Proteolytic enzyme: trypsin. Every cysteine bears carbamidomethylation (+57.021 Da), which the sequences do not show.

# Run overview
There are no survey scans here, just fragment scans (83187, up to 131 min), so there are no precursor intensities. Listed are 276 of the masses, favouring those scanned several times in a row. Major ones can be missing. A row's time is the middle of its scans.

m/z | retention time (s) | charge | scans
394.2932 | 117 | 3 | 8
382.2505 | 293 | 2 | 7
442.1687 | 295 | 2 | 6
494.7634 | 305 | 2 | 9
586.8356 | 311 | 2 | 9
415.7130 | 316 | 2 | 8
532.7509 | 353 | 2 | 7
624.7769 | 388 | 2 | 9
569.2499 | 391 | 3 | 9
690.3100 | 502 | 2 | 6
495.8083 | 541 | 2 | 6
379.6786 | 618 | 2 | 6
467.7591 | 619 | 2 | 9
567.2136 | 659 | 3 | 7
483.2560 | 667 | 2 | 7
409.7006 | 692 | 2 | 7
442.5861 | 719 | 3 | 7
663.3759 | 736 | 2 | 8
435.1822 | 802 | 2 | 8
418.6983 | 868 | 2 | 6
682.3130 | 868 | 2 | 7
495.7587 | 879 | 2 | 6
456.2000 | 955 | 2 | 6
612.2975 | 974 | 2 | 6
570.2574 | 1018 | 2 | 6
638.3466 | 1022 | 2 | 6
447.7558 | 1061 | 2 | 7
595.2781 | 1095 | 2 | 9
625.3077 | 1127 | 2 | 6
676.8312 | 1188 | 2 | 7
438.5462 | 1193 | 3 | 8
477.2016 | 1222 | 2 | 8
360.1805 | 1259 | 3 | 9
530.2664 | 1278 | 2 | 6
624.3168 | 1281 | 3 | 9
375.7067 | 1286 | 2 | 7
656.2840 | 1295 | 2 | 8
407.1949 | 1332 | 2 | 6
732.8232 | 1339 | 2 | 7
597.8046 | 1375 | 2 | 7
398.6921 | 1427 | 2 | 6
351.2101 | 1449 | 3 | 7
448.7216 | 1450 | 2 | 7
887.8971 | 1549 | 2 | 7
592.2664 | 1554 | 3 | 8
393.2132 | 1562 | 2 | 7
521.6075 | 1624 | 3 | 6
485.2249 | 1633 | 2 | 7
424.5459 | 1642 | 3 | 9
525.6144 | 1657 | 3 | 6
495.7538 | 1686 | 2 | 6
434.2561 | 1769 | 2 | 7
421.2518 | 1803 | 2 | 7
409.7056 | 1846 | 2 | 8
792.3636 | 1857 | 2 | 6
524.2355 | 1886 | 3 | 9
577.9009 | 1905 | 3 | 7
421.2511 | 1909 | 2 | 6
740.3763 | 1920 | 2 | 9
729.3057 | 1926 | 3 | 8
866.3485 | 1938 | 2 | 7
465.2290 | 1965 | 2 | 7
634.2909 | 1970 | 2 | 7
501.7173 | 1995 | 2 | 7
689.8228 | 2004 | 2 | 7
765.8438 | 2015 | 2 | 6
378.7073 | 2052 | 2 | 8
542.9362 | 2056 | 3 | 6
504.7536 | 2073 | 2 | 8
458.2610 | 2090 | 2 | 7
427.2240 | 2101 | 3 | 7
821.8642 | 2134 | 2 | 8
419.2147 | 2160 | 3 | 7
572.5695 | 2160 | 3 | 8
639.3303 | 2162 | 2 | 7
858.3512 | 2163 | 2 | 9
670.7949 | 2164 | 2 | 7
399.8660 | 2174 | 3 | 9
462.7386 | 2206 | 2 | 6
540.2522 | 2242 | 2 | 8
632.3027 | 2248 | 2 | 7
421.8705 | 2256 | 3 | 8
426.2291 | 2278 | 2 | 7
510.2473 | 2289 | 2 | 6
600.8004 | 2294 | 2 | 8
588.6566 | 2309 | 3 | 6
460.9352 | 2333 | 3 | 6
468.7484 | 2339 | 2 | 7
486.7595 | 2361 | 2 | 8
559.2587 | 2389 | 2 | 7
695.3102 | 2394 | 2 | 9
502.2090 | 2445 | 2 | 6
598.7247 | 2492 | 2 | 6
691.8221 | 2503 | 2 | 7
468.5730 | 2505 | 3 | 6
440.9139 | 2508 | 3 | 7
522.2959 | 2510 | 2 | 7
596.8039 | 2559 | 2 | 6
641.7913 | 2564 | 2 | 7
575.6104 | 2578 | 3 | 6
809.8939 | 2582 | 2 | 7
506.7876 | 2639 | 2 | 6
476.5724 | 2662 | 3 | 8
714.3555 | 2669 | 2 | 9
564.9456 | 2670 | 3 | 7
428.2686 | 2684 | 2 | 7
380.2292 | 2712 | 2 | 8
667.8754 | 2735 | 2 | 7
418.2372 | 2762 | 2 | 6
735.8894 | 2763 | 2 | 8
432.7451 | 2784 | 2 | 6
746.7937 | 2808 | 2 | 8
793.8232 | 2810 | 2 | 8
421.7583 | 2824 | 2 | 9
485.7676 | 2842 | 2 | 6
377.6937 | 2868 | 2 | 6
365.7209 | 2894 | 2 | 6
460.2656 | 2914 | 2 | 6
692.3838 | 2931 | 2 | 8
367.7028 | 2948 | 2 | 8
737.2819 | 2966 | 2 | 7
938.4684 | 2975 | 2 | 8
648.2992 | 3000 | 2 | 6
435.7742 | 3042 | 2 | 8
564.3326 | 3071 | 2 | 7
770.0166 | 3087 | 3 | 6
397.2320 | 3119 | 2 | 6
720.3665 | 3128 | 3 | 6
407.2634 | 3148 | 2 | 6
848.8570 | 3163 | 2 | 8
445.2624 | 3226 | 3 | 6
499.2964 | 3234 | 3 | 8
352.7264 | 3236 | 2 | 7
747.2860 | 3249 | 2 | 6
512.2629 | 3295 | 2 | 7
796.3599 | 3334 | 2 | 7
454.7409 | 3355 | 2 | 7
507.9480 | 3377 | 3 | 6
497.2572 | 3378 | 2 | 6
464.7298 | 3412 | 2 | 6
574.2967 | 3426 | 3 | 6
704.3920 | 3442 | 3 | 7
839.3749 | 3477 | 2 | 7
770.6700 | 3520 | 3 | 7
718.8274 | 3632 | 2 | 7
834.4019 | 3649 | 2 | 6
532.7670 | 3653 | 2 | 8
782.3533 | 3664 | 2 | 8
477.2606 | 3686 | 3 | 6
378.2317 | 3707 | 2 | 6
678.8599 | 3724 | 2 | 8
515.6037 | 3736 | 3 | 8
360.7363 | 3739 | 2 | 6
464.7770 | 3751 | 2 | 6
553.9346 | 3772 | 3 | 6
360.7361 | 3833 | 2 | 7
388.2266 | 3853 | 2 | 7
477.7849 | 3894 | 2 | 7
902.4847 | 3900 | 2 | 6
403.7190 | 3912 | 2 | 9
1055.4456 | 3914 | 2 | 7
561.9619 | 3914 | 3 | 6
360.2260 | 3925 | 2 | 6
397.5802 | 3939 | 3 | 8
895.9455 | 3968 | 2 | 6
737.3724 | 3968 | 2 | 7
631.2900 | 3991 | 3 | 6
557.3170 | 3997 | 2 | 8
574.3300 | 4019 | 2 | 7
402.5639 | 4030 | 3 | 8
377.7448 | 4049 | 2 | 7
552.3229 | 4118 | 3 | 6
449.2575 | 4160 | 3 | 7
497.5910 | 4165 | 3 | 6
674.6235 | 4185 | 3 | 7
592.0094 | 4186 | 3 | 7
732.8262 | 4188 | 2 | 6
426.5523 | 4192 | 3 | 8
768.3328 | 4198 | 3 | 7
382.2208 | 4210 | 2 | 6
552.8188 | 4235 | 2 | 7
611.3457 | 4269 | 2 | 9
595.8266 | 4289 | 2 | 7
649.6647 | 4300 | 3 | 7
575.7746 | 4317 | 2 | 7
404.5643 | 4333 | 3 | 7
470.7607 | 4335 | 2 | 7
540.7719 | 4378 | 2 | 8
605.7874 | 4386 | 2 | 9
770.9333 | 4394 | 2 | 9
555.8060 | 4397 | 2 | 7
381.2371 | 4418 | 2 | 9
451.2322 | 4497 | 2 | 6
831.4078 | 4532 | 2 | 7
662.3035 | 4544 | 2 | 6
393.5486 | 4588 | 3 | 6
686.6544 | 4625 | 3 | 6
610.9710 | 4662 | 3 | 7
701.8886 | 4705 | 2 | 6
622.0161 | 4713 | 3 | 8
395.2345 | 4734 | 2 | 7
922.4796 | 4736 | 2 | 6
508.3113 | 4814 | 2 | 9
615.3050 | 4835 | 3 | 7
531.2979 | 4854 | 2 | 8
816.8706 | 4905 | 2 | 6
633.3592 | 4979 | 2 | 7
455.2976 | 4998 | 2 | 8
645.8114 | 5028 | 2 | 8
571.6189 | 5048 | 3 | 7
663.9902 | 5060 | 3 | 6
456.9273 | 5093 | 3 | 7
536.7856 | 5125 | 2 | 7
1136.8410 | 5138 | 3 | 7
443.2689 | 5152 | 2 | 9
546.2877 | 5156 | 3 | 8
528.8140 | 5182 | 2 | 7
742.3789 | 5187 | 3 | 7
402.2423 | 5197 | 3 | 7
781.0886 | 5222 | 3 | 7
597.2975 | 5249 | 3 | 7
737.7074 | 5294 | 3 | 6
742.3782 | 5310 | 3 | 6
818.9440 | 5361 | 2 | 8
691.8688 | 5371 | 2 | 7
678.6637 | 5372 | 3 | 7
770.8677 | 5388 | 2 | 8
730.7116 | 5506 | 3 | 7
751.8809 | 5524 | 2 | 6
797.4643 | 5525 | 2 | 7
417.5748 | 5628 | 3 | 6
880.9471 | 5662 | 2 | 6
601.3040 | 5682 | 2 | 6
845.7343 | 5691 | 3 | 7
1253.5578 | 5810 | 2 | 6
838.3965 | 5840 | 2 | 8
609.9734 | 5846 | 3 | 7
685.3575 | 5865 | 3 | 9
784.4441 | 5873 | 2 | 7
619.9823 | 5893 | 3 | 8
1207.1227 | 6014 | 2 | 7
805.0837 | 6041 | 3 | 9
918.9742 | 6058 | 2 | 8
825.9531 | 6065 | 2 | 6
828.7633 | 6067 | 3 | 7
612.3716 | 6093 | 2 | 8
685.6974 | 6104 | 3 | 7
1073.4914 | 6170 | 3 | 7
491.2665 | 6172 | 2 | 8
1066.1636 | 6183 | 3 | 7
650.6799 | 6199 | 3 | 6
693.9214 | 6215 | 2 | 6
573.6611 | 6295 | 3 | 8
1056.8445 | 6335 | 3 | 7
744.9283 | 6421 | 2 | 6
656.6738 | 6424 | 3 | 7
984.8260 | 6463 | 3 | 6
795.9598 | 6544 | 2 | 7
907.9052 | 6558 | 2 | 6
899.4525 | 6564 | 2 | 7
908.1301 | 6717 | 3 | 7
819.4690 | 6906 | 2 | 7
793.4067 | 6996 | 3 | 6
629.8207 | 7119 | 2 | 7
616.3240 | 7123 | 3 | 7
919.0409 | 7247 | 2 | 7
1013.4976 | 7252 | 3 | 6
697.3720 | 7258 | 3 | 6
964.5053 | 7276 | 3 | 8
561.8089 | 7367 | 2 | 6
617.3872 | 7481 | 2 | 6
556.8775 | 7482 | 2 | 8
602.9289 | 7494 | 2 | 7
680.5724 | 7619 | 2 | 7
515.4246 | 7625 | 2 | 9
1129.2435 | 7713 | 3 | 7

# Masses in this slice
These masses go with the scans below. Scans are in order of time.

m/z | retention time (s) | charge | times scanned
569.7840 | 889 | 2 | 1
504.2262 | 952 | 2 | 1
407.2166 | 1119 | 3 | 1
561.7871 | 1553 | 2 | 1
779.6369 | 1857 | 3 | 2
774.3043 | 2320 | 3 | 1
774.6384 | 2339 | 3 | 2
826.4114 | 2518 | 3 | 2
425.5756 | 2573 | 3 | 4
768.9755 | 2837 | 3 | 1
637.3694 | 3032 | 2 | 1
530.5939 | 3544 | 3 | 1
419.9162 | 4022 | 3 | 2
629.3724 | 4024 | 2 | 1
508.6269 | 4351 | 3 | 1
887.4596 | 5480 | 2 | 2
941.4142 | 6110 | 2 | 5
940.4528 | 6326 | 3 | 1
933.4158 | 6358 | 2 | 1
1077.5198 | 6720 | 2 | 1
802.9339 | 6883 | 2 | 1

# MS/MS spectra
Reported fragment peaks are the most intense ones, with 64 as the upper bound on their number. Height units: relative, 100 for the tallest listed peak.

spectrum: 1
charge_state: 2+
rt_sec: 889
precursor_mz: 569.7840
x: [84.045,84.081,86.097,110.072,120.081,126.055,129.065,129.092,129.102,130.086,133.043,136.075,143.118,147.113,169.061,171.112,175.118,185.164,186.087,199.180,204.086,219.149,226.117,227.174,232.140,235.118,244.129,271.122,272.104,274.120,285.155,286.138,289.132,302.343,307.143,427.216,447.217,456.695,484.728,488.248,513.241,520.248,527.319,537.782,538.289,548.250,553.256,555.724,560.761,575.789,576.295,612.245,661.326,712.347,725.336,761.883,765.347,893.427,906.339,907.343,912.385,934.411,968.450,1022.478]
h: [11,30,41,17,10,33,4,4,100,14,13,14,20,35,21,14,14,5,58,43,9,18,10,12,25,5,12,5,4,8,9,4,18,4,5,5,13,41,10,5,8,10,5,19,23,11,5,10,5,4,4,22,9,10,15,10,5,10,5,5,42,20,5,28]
Labelled peaks: 147.113 y1 +K | 307.143 y2 +C | 612.245 y5 +TGM(+15.99) | 725.336 y6 +L | 427.216 y7 2+ +K | 968.450 y8 +D | 484.728 y8 2+ | 520.248 y9 2+ +A | 171.112 b2 +VA | 286.138 b3 +D | 527.319 b5 +KL | 129.102 y1-H2O | 130.086 y1-NH3 | 289.132 y2-H2O | 548.250 y5-CH4SO | 488.248 y9-CH4SO 2+ | 143.118 a2 | 537.782 precursor-CH4SO 2+ | 84.081 K-NH3 immonium | 86.097 L/I immonium | 133.043 C(cam) immonium | 538.289 precursor-CH4SO 2+ iso1
Proposed sequence: VADKLTGM(+15.99)CK
Certainty: 99%

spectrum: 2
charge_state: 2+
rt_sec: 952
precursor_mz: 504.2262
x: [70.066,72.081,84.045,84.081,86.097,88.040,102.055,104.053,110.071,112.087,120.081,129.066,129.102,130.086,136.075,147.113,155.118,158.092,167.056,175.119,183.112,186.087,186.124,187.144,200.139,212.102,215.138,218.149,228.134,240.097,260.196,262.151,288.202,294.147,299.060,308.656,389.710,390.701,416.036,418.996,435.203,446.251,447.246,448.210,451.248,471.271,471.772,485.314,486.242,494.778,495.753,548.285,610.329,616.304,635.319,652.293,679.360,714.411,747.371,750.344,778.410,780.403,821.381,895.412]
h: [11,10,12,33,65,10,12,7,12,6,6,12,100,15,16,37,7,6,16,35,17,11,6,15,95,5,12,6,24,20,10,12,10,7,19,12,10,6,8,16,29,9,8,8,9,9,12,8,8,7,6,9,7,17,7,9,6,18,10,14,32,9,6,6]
Labelled peaks: 147.113 y1 +K | 218.149 y2 +A | 435.203 y4 +GC | 548.285 y5 +L | 635.319 y6 +S | 750.344 y7 +D | 129.102 y1-H2O | 130.086 y1-NH3 | 200.139 y2-H2O | 240.097 b2-H2O | 102.055 a1 | 84.045 E-H2O immonium | 84.081 K-NH3 immonium | 86.097 L/I immonium | 88.040 D immonium
Proposed sequence: EQDSLGCAK
Certainty: 98%

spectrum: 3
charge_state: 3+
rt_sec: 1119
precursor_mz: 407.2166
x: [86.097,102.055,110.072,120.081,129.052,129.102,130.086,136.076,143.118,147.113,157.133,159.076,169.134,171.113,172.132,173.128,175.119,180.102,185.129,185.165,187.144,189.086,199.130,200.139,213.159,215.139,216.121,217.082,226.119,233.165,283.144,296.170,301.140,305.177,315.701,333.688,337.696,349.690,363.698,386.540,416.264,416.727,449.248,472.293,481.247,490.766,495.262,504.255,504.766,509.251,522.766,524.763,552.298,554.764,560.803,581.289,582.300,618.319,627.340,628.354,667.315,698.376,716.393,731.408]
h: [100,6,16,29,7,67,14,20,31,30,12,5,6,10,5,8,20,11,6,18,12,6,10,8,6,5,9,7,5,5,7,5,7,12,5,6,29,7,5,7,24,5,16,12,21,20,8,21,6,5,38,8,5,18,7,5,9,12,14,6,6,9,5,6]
Labelled peaks: 147.113 y1 +K | 618.319 y5 | 731.408 y6 +L | 416.727 y7 2+ +T | 481.247 y8 2+ +E | 524.763 y9 2+ +S | 171.113 b2 +AV | 129.102 y1-H2O | 130.086 y1-NH3 | 143.118 a2 | 86.097 L/I immonium | 102.055 E immonium
Proposed sequence: AVSETLGEERK via the M+1 peak
Certainty: 99%

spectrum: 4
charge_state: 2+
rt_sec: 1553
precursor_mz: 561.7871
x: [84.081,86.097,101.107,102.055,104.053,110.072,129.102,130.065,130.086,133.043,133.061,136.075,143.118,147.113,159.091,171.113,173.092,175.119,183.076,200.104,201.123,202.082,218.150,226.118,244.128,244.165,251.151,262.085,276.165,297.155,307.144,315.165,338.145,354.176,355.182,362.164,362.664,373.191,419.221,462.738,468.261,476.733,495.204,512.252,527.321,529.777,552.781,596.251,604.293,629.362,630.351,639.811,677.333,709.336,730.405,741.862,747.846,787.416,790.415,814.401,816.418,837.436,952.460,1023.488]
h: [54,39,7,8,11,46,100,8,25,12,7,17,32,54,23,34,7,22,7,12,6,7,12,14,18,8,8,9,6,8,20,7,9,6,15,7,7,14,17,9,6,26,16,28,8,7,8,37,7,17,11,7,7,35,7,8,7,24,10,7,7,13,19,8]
Compared with scan 1, the neutral mass is about 15.99 Da lighter. The peaks in common include scan 1's b2, b5, y1 and y2. Moved by the same mass, divided by the ion's charge: that scan's y5 to 596.251, y6 to 709.336, y7 2+ to 419.221, y8 to 952.460, y8 2+ to 476.733.
Labelled peaks: 147.113 y1 +K | 307.144 y2 +C | 495.204 y4 +GM | 596.251 y5 +T | 709.336 y6 +L | 837.436 y7 +K | 419.221 y7 2+ | 952.460 y8 +D | 476.733 y8 2+ | 1023.488 y9 +A | 512.252 y9 2+ | 171.113 b2 +VA | 527.321 b5 +DKL | 816.418 b8 +TGM | 129.102 y1-H2O | 130.086 y1-NH3 | 143.118 a2 | 552.781 precursor-H2O 2+ | 244.128 DK internal | 315.165 ADK internal | 84.081 K-NH3 immonium | 86.097 L/I immonium | 101.107 K immonium | 104.053 M immonium | 133.043 C(cam) immonium
Proposed sequence: VADKLTGMCK
Certainty: 99%

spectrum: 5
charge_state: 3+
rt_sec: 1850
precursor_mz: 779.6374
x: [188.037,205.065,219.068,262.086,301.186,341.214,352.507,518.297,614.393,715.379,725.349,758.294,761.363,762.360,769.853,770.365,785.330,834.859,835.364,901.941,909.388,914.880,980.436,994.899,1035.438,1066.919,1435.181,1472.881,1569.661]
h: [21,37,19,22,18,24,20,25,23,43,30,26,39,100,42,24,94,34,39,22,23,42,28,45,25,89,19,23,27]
Labelled peaks: 518.297 y4 | 762.360 y6 +DE | 909.388 y7 +M(+15.99) | 980.436 y8 +A | 1569.661 y14 | 785.330 y14 2+ | 834.859 y15 2+ +V | 914.880 y16 2+ +C | 994.899 y17 2+ +C | 1066.919 y19 2+ +GS | 205.065 b2 +GM(+15.99) | 262.086 b3 +G | 835.364 y15 2+ iso1
Proposed sequence: GM(+15.99)GSCCVSGCGDIAM(+15.99)DEENKK
Certainty: 99%

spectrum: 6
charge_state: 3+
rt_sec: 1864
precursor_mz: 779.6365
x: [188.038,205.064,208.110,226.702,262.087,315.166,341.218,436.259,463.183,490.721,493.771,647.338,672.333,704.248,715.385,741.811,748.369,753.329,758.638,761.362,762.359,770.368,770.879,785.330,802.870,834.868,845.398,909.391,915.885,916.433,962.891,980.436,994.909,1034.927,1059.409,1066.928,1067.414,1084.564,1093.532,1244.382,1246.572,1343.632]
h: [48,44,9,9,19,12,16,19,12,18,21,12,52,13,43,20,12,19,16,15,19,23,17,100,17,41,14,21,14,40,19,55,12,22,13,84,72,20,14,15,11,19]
The same precursor as scan 5 and at about the same time. The peaks in common include scan 5's b3, y6, y7, y8, y14 2+, y15 2+, y17 2+ and y19 2+.
Labelled peaks: 647.338 y5 | 762.359 y6 +D | 909.391 y7 +M(+15.99) | 980.436 y8 +A | 490.721 y8 2+ | 1093.532 y9 +I | 741.811 y13 2+ | 785.330 y14 2+ +S | 834.868 y15 2+ +V | 994.909 y17 2+ +CC | 1066.928 y19 2+ +GS | 205.064 b2 +GM(+15.99) | 262.087 b3 +G | 1244.382 b12 | 315.166 y5-H2O 2+ | 845.398 y7-CH4SO | 916.433 y8-CH4SO | 753.329 y14-CH4SO 2+ | 802.870 y15-CH4SO 2+ | 962.891 y17-CH4SO 2+ | 1034.927 y19-CH4SO 2+ | 704.248 b7-CH4SO
Proposed sequence: GM(+15.99)GSCCVSGCGDIAM(+15.99)DEENKK
Certainty: 99%

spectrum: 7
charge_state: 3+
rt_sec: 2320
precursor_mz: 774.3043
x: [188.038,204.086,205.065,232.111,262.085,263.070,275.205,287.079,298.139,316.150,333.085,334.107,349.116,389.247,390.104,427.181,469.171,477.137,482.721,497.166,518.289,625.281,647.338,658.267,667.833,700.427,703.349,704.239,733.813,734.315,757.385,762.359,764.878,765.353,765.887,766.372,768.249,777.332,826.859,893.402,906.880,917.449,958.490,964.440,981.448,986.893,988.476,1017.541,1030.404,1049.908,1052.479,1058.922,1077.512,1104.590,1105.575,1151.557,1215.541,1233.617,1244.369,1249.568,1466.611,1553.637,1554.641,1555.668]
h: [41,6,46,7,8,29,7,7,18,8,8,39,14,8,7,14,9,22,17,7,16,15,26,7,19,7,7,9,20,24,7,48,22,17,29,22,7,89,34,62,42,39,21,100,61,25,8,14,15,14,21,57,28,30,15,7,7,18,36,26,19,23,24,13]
Against scan 6, this peptide measures about 16.00 Da lighter. Recurring here: that scan's b2, b3, b12, y5 and y6. Moved by the same mass, divided by the ion's charge: that scan's y7 to 893.402, y8 to 964.440, y8 2+ to 482.721, y9 to 1077.512, y13 2+ to 733.813.
Labelled peaks: 275.205 y2 +KK | 389.247 y3 +N | 518.289 y4 +E | 647.338 y5 +E | 762.359 y6 +D | 893.402 y7 +M | 964.440 y8 +A | 482.721 y8 2+ | 1077.512 y9 +I | 1249.568 y11 +GD | 625.281 y11 2+ | 1466.611 y13 +GC | 733.813 y13 2+ | 1553.637 y14 +S | 777.332 y14 2+ | 826.859 y15 2+ +V | 906.880 y16 2+ +C | 986.893 y17 2+ +C | 1030.404 y18 2+ +S | 1058.922 y19 2+ +G | 205.065 b2 +GM(+15.99) | 262.085 b3 +G | 349.116 b4 +S | 768.249 b7 +CCV | 1244.369 b12 | 1049.908 y19-H2O 2+ | 333.085 CGD internal | 390.104 GCGD internal | 734.315 y13 2+ iso1 | 1554.641 y14 iso1
Proposed sequence: GM(+15.99)GSCCVSGCGDIAMDEENKK
Certainty: 99%

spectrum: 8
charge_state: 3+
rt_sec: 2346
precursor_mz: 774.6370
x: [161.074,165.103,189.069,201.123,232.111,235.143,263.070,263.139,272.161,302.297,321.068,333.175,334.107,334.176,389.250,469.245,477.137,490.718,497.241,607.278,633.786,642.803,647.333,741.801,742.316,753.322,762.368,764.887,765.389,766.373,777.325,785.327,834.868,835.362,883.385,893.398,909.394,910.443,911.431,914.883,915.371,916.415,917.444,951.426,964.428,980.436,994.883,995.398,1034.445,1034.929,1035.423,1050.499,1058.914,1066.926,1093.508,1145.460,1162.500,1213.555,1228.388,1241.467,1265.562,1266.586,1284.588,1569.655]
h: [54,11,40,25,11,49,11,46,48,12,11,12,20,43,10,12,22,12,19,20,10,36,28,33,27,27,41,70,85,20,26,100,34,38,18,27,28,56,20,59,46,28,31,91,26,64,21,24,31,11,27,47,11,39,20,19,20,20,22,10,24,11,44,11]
Labelled peaks: 389.250 y3 +NKK | 647.333 y5 +EE | 762.368 y6 +D | 909.394 y7 +M(+15.99) | 980.436 y8 +A | 490.718 y8 2+ | 1093.508 y9 +I | 1265.562 y11 +GD | 741.801 y13 2+ +GC | 1569.655 y14 +S | 785.327 y14 2+ | 834.868 y15 2+ +V | 914.883 y16 2+ +C | 994.883 y17 2+ +C | 1066.926 y19 2+ +GS | 189.069 b2 +GM | 1228.388 b12 | 161.074 a2 | 334.107 AM(+15.99)D internal | 835.362 y15 2+ iso1
Proposed sequence: GMGSCCVSGCGDIAM(+15.99)DEENKK via the M+1 peak
Certainty: 99%

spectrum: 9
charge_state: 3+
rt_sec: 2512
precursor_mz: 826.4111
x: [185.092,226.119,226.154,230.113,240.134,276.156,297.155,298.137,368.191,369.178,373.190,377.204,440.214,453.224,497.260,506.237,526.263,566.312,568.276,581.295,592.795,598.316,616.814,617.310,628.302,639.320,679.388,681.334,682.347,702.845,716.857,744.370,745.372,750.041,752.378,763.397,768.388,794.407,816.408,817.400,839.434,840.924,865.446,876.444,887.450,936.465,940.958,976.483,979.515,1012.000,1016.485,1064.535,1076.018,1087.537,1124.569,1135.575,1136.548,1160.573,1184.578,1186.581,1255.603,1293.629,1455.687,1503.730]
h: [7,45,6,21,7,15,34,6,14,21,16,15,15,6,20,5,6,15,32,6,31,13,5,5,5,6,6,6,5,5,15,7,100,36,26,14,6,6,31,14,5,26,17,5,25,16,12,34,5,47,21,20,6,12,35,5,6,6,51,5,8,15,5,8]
Labelled peaks: 276.156 y2 +KE | 377.204 y3 +T | 506.237 y4 +E | 745.372 y7 +PAA | 373.190 y7 2+ | 816.408 y8 +A | 887.450 y9 +A | 1016.485 y10 +E | 1087.537 y11 +A | 1184.578 y12 +P | 592.795 y12 2+ | 1255.603 y13 +A | 628.302 y13 2+ | 1455.687 y15 +AE | 840.924 y17 2+ +PK | 876.444 y18 2+ +A | 940.958 y19 2+ +E | 976.483 y20 2+ +A | 1012.000 y21 2+ +A | 1076.018 y22 2+ +Q | 1124.569 y23 2+ +P | 750.041 y23 3+ | 230.113 b3 +SAA | 526.263 b6 +PQA | 1293.629 b14 | 1186.581 y25-H2O 2+ | 226.119 PQ internal | 226.154 PK internal | 240.134 AAP internal | 297.155 APQ internal | 298.137 EAP internal | 368.191 AAPQ internal | 369.178 AEAP internal | 440.214 PAEAA internal | 598.316 PAAETK internal
Proposed sequence: SAAPQAAEAPKAEAPAEAAPAAETKE
Certainty: 99%

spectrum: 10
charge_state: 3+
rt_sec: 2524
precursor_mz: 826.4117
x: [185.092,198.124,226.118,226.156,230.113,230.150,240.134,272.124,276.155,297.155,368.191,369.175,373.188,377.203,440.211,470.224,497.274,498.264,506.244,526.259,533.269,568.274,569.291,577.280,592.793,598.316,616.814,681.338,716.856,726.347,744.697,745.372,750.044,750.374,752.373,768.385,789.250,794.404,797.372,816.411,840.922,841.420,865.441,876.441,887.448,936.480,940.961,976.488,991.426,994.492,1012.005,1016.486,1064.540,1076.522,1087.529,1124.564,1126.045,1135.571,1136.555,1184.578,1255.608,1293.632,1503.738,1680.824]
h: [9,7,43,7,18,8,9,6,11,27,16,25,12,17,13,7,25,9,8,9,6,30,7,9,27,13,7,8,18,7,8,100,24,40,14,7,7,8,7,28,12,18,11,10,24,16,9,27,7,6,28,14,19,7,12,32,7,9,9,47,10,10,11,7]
Same precursor as scan 9 and at about the same time. Recurring here: scan 9's y13, y17 2+, y18 2+, y19 2+, y20 2+, y21 2+, y23 2+ and y23 3+.
Labelled peaks: 276.155 y2 +KE | 377.203 y3 +T | 506.244 y4 +E | 577.280 y5 +A | 745.372 y7 +PA | 373.188 y7 2+ | 816.411 y8 +A | 887.448 y9 +A | 1016.486 y10 +E | 1087.529 y11 +A | 1184.578 y12 +P | 592.793 y12 2+ | 1255.608 y13 +A | 1680.824 y17 | 840.922 y17 2+ | 876.441 y18 2+ +A | 940.961 y19 2+ +E | 976.488 y20 2+ +A | 1012.005 y21 2+ +A | 1124.564 y23 2+ +PQ | 750.044 y23 3+ | 230.113 b3 +SAA | 526.259 b6 +PQA | 726.347 b8 +AE | 797.372 b9 +A | 1293.632 b14 | 1076.522 b12-NH3 | 498.264 a6 | 198.124 PQ-CO internal | 226.118 PQ internal | 226.156 PK internal | 230.150 TK internal | 240.134 AAP internal | 272.124 AAE internal | 297.155 APQ internal | 368.191 AAPQ internal | 369.175 AEAP internal | 440.211 PAEAA internal | 470.224 PAAET internal | 497.274 PKAEA internal | 568.274 PQAAEA internal | 598.316 PAAETK internal | 750.374 y23 3+ iso1 | 841.420 y17 2+ iso1
Proposed sequence: SAAPQAAEAPKAEAPAEAAPAAETKE
Certainty: 99%

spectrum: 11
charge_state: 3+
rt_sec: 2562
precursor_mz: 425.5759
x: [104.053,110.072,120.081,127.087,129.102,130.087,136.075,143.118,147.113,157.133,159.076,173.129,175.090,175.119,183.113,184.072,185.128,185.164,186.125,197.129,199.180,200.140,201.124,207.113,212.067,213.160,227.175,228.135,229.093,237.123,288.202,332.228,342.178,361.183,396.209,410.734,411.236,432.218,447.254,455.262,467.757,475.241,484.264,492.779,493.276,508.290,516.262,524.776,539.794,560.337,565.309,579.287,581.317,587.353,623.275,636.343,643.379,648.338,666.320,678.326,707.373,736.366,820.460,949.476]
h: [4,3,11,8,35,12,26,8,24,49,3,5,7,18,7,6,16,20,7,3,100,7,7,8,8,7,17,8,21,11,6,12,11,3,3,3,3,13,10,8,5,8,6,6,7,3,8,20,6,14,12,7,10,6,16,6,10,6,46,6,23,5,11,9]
Labelled peaks: 147.113 y1 +K | 332.228 y3 +GK | 447.254 y4 +D | 560.337 y5 +L | 707.373 y6 +M(+15.99) | 820.460 y7 +I | 410.734 y7 2+ | 467.757 y8 2+ +N | 524.776 y9 2+ +N | 581.317 y10 2+ +I | 227.175 b2 +LI | 455.262 b4 +NN | 129.102 y1-H2O | 130.087 y1-NH3 | 643.379 y6-CH4SO | 492.779 y9-CH4SO 2+ | 516.262 y9-NH3 2+ | 199.180 a2 | 342.178 INN internal | 104.053 M immonium | 411.236 y7 2+ iso1 | 493.276 y9-CH4SO 2+ iso1
Proposed sequence: LINNIM(+15.99)LDGKK
Certainty: 99%

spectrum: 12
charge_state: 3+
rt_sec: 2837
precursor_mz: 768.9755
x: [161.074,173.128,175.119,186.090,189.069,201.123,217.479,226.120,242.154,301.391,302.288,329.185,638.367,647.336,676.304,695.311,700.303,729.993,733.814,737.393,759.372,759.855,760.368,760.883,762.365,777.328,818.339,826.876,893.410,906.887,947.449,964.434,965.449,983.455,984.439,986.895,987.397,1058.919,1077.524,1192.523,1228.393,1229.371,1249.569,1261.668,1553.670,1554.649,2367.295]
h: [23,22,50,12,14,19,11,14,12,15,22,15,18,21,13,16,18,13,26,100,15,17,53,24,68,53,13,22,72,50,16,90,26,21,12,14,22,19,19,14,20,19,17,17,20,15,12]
Compared with scan 7, this peptide measures about 15.99 Da lighter. Shared peaks include that scan's y11, y13 2+, y14, y14 2+, y15 2+, y16 2+, y17 2+ and y19 2+. Moved by the same mass: scan 7's b12 to 1228.393.
Labelled peaks: 647.336 y5 | 762.365 y6 +D | 893.410 y7 +M | 964.434 y8 +A | 1077.524 y9 +I | 1249.569 y11 +GD | 733.814 y13 2+ +GC | 1553.670 y14 +S | 777.328 y14 2+ | 826.876 y15 2+ +V | 906.887 y16 2+ +C | 986.895 y17 2+ +C | 1058.919 y19 2+ +GS | 189.069 b2 +GM | 1228.393 b12 | 818.339 y15-NH3 2+ | 161.074 a2 | 987.397 y17 2+ iso1
Proposed sequence: GMGSCCVSGCGDIAMDEENKK
Certainty: 99%

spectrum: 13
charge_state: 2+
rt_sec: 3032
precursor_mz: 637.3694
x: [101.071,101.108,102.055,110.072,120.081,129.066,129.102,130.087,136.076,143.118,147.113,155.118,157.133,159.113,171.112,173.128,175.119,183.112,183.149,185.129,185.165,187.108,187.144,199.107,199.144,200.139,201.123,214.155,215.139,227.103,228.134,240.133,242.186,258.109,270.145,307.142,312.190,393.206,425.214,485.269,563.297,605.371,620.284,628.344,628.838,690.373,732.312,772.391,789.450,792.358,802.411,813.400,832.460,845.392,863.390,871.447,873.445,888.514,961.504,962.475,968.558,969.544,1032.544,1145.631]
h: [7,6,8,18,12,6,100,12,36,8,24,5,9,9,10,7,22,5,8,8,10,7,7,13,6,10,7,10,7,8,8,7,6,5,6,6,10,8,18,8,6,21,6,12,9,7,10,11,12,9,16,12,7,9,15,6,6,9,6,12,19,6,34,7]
Labelled peaks: 175.119 y1 +R | 563.297 y5 | 832.460 y8 +GLV | 961.504 y9 +E | 1032.544 y10 +A | 1145.631 y11 +I | 242.186 b2 +KI | 101.108 a1 | 605.371 precursor-CH4SO 2+ | 102.055 E immonium
Proposed sequence: KIAEGLVAM(+15.99)AVR
Certainty: 90%

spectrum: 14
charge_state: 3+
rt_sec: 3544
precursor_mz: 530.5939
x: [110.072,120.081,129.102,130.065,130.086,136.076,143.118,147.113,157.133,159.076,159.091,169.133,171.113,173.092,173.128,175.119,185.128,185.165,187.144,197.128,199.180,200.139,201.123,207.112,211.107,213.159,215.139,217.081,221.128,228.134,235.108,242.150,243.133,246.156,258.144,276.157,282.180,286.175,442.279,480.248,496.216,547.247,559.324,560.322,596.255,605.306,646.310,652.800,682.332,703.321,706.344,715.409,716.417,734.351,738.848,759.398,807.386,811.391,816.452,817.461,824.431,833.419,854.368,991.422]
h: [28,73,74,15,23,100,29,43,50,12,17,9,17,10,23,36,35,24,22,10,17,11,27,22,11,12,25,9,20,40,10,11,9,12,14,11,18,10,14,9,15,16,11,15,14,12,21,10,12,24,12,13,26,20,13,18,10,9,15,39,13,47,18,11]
Labelled peaks: 147.113 y1 +K | 276.157 y2 +E | 480.248 y4 +GF | 682.332 y6 +MA | 854.368 y8 +GD | 991.422 y9 +H | 496.216 y9 2+ | 596.255 y11 2+ +AE | 652.800 y12 2+ +L | 703.321 y13 2+ +T | 738.848 y14 2+ +A | 185.128 b2 +LA | 286.175 b3 +T | 129.102 y1-H2O | 130.086 y1-NH3 | 258.144 y2-H2O | 157.133 a2 | 110.072 H immonium | 120.081 F immonium
Proposed sequence: LATLAEHGDMAGFEK
Certainty: 99%

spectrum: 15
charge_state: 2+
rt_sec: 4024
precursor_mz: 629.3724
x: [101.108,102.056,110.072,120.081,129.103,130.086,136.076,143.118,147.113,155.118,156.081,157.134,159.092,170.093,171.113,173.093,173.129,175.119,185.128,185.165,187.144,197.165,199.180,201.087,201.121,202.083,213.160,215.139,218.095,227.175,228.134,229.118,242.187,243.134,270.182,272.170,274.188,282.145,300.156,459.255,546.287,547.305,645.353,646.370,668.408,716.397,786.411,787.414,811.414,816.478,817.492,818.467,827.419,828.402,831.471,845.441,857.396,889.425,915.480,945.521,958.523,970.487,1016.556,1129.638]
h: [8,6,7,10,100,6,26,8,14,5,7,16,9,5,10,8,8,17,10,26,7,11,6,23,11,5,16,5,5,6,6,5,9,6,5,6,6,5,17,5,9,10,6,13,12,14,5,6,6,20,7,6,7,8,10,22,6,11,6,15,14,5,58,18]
Relative to scan 13, the neutral mass is about 15.99 Da lighter. The peaks in common include scan 13's b2 and y1. Moved by the same mass: that scan's y5 to 547.305, y8 to 816.478, y9 to 945.521, y10 to 1016.556, y11 to 1129.638.
Labelled peaks: 175.119 y1 +R | 274.188 y2 +V | 547.305 y5 +AMA | 646.370 y6 +V | 816.478 y8 +GL | 945.521 y9 +E | 1016.556 y10 +A | 1129.638 y11 +I | 242.187 b2 +KI | 101.108 a1 | 270.182 GLV internal | 282.145 EGL-H2O internal | 300.156 EGL internal | 102.056 E immonium
Proposed sequence: KIAEGLVAMAVR
Certainty: 99%

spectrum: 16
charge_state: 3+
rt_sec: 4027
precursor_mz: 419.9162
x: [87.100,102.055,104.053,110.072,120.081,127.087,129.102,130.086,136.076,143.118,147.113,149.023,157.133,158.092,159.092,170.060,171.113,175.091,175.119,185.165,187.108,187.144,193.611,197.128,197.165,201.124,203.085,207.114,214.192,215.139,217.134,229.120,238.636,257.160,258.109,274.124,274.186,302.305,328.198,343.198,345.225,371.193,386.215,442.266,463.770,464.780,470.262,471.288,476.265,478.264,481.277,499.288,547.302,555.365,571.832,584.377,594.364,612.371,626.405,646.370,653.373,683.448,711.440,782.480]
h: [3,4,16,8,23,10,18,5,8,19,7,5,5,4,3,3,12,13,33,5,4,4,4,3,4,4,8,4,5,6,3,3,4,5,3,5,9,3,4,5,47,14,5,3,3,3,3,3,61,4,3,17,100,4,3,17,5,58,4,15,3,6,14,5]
The same neutral mass as scan 15, at another charge and at about the same time. Recurring here: that scan's y1, y2, y5 and y6.
Labelled peaks: 175.119 y1 +R | 274.186 y2 +V | 345.225 y3 +A | 476.265 y4 +M | 238.636 y4 2+ | 547.302 y5 +A | 646.370 y6 +V | 442.266 b4 | 499.288 b5 +G | 612.371 b6 +L | 711.440 b7 +V | 782.480 b8 +A | 158.092 y1-NH3 | 257.160 y2-NH3 | 328.198 y3-NH3 | 481.277 b5-H2O | 594.364 b6-H2O | 214.192 a2 | 584.377 a6 | 683.448 a7 | 143.118 GL-CO internal | 171.113 GL internal | 175.091 AM-CO internal | 203.085 AM internal | 258.109 AEG internal | 274.124 AMA internal | 371.193 IAEG internal | 102.055 E immonium | 104.053 M immonium
Proposed sequence: KIAEGLVAMAVR
Certainty: 99%

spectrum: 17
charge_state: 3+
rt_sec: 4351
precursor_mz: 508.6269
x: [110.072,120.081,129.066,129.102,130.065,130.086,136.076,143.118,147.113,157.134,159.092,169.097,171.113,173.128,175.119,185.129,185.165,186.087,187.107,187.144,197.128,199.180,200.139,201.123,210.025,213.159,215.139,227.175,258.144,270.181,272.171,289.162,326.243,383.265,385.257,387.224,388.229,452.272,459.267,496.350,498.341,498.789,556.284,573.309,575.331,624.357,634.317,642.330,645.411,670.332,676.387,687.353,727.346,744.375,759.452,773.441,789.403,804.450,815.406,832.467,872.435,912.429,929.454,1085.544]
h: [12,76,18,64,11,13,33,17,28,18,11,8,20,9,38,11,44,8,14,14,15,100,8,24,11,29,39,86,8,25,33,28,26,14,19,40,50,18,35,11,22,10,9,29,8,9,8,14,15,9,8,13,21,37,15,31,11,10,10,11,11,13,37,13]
Labelled peaks: 175.119 y1 +R | 289.162 y2 +N | 388.229 y3 +V | 459.267 y4 +A | 573.309 y5 +N | 687.353 y6 +N | 744.375 y7 +G | 815.406 y8 +A | 872.435 y9 +G | 929.454 y10 +G | 1085.544 y12 +GV | 227.175 b2 +II | 326.243 b3 +V | 496.350 b5 +IG | 556.284 y5-NH3 | 670.332 y6-NH3 | 727.346 y7-NH3 | 912.429 y10-NH3 | 199.180 a2 | 186.087 GGA internal | 270.181 VIG internal | 383.265 IVIG internal
Proposed sequence: IIVIGVGGAGNNAVNR
Certainty: 90%
Could also be: ILVIGVGGAGNNAVNR 5%

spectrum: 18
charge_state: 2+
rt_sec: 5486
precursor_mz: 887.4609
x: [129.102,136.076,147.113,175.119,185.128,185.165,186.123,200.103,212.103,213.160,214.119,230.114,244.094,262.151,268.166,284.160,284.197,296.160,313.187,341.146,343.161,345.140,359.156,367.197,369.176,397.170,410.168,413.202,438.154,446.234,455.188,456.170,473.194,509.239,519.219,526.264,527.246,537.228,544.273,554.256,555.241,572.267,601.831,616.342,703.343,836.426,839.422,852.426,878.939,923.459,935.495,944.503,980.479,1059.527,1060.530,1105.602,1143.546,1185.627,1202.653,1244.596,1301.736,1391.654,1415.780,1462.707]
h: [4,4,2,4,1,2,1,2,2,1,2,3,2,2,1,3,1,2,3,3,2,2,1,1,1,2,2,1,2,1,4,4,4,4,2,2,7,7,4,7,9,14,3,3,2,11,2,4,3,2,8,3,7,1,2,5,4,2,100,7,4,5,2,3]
Labelled peaks: 175.119 y1 +R | 446.234 y4 +AAE | 616.342 y6 +GL | 836.426 y8 +GY | 935.495 y9 +V | 1105.602 y11 +GI | 1202.653 y12 +P | 601.831 y12 2+ | 230.114 b3 +AGT | 359.156 b4 +E | 572.267 b6 +NV | 839.422 b9 +PGI | 1185.627 y12-NH3 | 212.103 b3-H2O | 341.146 b4-H2O | 455.188 b5-H2O | 456.170 b5-NH3 | 554.256 b6-H2O | 555.241 b6-NH3 | 544.273 a6 | 878.939 precursor-NH3 2+ | 185.128 LA internal | 185.165 IV-CO internal | 186.123 NV-CO internal | 213.160 IV internal | 214.119 NV internal | 244.094 EN internal | 268.166 PGI internal | 313.187 GLAA internal | 343.161 ENV internal | 345.140 TEN internal | 136.076 Y immonium
Proposed sequence: AGTENVPGIVGYGLAAER
Certainty: 99%

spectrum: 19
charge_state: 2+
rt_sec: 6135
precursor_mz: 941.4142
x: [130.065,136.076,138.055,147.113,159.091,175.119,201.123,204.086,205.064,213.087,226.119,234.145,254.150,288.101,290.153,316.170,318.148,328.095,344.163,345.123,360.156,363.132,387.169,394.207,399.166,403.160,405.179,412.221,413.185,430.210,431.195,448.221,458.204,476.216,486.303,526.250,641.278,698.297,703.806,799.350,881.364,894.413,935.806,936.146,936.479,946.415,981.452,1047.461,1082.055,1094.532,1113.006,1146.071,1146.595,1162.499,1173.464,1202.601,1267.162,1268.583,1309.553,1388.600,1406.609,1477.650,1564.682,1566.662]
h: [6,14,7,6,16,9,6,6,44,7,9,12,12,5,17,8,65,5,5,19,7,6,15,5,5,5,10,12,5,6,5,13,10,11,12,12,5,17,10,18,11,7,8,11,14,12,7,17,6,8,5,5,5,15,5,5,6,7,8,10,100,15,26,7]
Labelled peaks: 147.113 y1 +K | 234.145 y2 +S | 526.250 y4 +YE | 641.278 y5 +D | 698.297 y6 +G | 799.350 y7 +T | 946.415 y8 +F | 1047.461 y9 +T | 1162.499 y10 +D | 1309.553 y11 +F | 1406.609 y12 +P | 703.806 y12 2+ | 1477.650 y13 +A | 1564.682 y14 +S | 205.064 b2 +M(+15.99)G | 318.148 b3 +L | 405.179 b4 +S | 476.216 b5 +A | 1388.600 y12-H2O | 254.150 b3-CH4SO | 387.169 b4-H2O | 412.221 b5-CH4SO | 458.204 b5-H2O | 290.153 a3 | 448.221 a5 | 201.123 LS internal | 360.156 PFD internal | 431.195 APFD internal | 136.076 Y immonium
Proposed sequence: M(+15.99)GLSAPFDTFTGDYESK
Certainty: 99%

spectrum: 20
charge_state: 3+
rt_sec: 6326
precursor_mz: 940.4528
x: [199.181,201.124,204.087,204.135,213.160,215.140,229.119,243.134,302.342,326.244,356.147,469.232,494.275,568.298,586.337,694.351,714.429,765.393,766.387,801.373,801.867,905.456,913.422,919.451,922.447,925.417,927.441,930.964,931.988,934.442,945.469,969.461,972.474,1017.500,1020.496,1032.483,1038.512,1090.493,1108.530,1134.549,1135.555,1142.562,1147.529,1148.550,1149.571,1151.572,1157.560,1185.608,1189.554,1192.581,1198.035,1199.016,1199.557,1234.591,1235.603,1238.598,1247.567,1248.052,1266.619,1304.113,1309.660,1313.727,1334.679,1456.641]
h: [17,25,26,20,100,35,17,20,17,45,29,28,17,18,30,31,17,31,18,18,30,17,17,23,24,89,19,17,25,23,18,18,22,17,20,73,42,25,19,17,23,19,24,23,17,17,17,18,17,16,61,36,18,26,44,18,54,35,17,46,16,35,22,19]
Labelled peaks: 494.275 y4 | 694.351 y6 +AE | 765.393 y7 +A | 925.417 y8 +C | 1038.512 y9 +I | 1151.572 y10 +L | 1266.619 y11 +D | 1032.483 y18 2+ | 1198.035 y21 2+ +TDD | 1247.567 y22 2+ +V | 1304.113 y23 2+ +L | 213.160 b2 +IV | 326.244 b3 +L | 1020.496 y9-H2O | 1134.549 y10-NH3 | 934.442 precursor-H2O 3+ | 201.124 VT internal | 229.119 DL internal | 1135.555 y10-NH3 iso1
Proposed sequence: IVLVTDDPDRENEGDLICAAEFATR
Certainty: 90%

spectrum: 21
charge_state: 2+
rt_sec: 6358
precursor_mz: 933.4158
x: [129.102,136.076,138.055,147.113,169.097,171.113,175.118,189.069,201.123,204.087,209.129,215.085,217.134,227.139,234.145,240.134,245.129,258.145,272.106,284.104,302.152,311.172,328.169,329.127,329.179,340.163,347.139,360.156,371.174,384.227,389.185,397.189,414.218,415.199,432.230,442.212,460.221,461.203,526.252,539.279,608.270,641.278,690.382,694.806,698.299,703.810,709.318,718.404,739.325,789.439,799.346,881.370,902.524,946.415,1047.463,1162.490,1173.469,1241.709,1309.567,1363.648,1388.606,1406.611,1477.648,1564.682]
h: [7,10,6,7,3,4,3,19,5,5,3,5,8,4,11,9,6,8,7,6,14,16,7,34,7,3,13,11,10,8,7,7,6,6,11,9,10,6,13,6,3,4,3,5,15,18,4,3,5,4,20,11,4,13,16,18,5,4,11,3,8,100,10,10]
Against scan 19, this peptide measures about 16.00 Da lighter. Recurring here: scan 19's y8, y9, y10, y11, y12, y12 2+, y13 and y14. Moved by the same mass: that scan's b2 to 189.069, b3 to 302.152, b4 to 389.185, b5 to 460.221.
Labelled peaks: 147.113 y1 +K | 234.145 y2 +S | 526.252 y4 +YE | 641.278 y5 +D | 698.299 y6 +G | 799.346 y7 +T | 946.415 y8 +F | 1047.463 y9 +T | 1162.490 y10 +D | 1309.567 y11 +F | 1406.611 y12 +P | 703.810 y12 2+ | 1477.648 y13 +A | 739.325 y13 2+ | 1564.682 y14 +S | 189.069 b2 +MG | 302.152 b3 +L | 389.185 b4 +S | 460.221 b5 +A | 129.102 y1-H2O | 1388.606 y12-H2O | 694.806 y12-H2O 2+ | 371.174 b4-H2O | 442.212 b5-H2O | 432.230 a5 | 169.097 AP internal | 171.113 GL internal | 201.123 LS internal | 217.134 PF-CO internal | 240.134 GLS-H2O internal | 245.129 PF internal | 258.145 GLS internal | 329.179 GLSA internal | 360.156 PFD internal | 461.203 PFDT internal | 608.270 PFDTF internal | 709.318 PFDTFT internal | 136.076 Y immonium
Proposed sequence: MGLSAPFDTFTGDYESK
Certainty: 99%

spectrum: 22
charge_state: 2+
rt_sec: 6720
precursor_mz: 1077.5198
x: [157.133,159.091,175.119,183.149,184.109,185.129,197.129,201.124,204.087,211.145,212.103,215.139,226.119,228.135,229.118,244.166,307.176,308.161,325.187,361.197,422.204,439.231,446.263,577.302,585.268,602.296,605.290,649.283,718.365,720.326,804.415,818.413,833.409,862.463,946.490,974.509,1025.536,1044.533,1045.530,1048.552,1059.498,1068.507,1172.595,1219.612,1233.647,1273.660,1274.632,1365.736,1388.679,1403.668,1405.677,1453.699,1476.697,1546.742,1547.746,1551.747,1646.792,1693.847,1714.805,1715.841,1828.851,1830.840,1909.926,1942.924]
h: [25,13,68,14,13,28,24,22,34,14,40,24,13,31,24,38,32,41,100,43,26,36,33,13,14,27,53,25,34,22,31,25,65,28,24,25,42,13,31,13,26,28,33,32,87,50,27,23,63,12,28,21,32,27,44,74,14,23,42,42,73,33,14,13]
Labelled peaks: 175.119 y1 +R | 862.463 y7 | 1025.536 y8 +Y | 1172.595 y9 +F | 1273.660 y10 +T | 1388.679 y11 +D | 1551.747 y12 +Y | 1714.805 y13 +Y | 1828.851 y14 +N | 212.103 b2 +NP | 325.187 b3 +I | 439.231 b4 +N | 602.296 b5 +Y | 307.176 b3-H2O | 308.161 b3-NH3 | 422.204 b4-NH3 | 585.268 b5-NH3 | 184.109 a2 | 1068.507 precursor-NH3 2+
Proposed sequence: NPINYYDTFYNAELFLR via the M+1 peak
Certainty: 99%

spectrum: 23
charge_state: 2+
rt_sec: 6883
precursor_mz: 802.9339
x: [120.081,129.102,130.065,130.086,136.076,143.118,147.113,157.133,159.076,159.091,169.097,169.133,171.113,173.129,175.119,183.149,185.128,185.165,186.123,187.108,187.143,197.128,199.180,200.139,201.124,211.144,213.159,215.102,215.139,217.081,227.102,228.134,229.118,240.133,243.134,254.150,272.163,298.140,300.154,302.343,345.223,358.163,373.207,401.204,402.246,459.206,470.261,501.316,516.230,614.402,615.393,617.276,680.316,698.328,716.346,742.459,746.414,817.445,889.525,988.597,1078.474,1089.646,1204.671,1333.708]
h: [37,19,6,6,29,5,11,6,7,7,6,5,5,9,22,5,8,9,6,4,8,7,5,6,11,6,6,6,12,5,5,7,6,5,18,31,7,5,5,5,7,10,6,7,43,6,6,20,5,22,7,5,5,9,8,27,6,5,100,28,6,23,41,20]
Labelled peaks: 175.119 y1 +R | 345.223 y3 +GI | 402.246 y4 +G | 501.316 y5 +V | 614.402 y6 +L | 742.459 y7 +Q | 889.525 y8 +F | 988.597 y9 +V | 1089.646 y10 +T | 1204.671 y11 +D | 1333.708 y12 +E | 159.076 b2 +GT | 272.163 b3 +L | 401.204 b4 +E | 516.230 b5 +D | 617.276 b6 +T | 716.346 b7 +V | 254.150 b3-H2O | 698.328 b7-H2O | 373.207 a4 | 143.118 GI-CO internal | 171.113 GI internal | 173.129 TV-CO internal | 185.165 LV-CO internal | 187.143 TL-CO internal | 197.128 TL-H2O internal | 201.124 TV internal | 213.159 LV internal | 215.139 TL internal | 217.081 DT internal | 228.134 GGI internal | 243.134 LE internal | 358.163 LED internal | 459.206 TLED internal | 120.081 F immonium
Proposed sequence: GTLEDTVFQLVGGIR
Certainty: 99%

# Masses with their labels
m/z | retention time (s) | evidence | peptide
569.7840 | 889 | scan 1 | VADKLTGM(+15.99)CK
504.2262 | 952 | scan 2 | EQDSLGCAK
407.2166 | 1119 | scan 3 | AVSETLGEERK via the M+1 peak
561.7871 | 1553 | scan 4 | VADKLTGMCK
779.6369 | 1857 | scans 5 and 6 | GM(+15.99)GSCCVSGCGDIAM(+15.99)DEENKK
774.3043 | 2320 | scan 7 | GM(+15.99)GSCCVSGCGDIAMDEENKK
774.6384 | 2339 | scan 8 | GMGSCCVSGCGDIAM(+15.99)DEENKK via the M+1 peak
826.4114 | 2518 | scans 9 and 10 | SAAPQAAEAPKAEAPAEAAPAAETKE
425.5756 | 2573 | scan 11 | LINNIM(+15.99)LDGKK
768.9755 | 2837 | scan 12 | GMGSCCVSGCGDIAMDEENKK
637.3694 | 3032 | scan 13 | KIAEGLVAM(+15.99)AVR
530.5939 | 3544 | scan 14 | LATLAEHGDMAGFEK
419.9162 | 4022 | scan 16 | KIAEGLVAMAVR
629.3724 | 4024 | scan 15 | KIAEGLVAMAVR
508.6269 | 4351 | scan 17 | IIVIGVGGAGNNAVNR
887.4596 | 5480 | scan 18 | AGTENVPGIVGYGLAAER
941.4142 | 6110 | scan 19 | M(+15.99)GLSAPFDTFTGDYESK
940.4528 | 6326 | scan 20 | IVLVTDDPDRENEGDLICAAEFATR
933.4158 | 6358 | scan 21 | MGLSAPFDTFTGDYESK
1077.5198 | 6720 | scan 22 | NPINYYDTFYNAELFLR via the M+1 peak
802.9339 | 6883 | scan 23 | GTLEDTVFQLVGGIR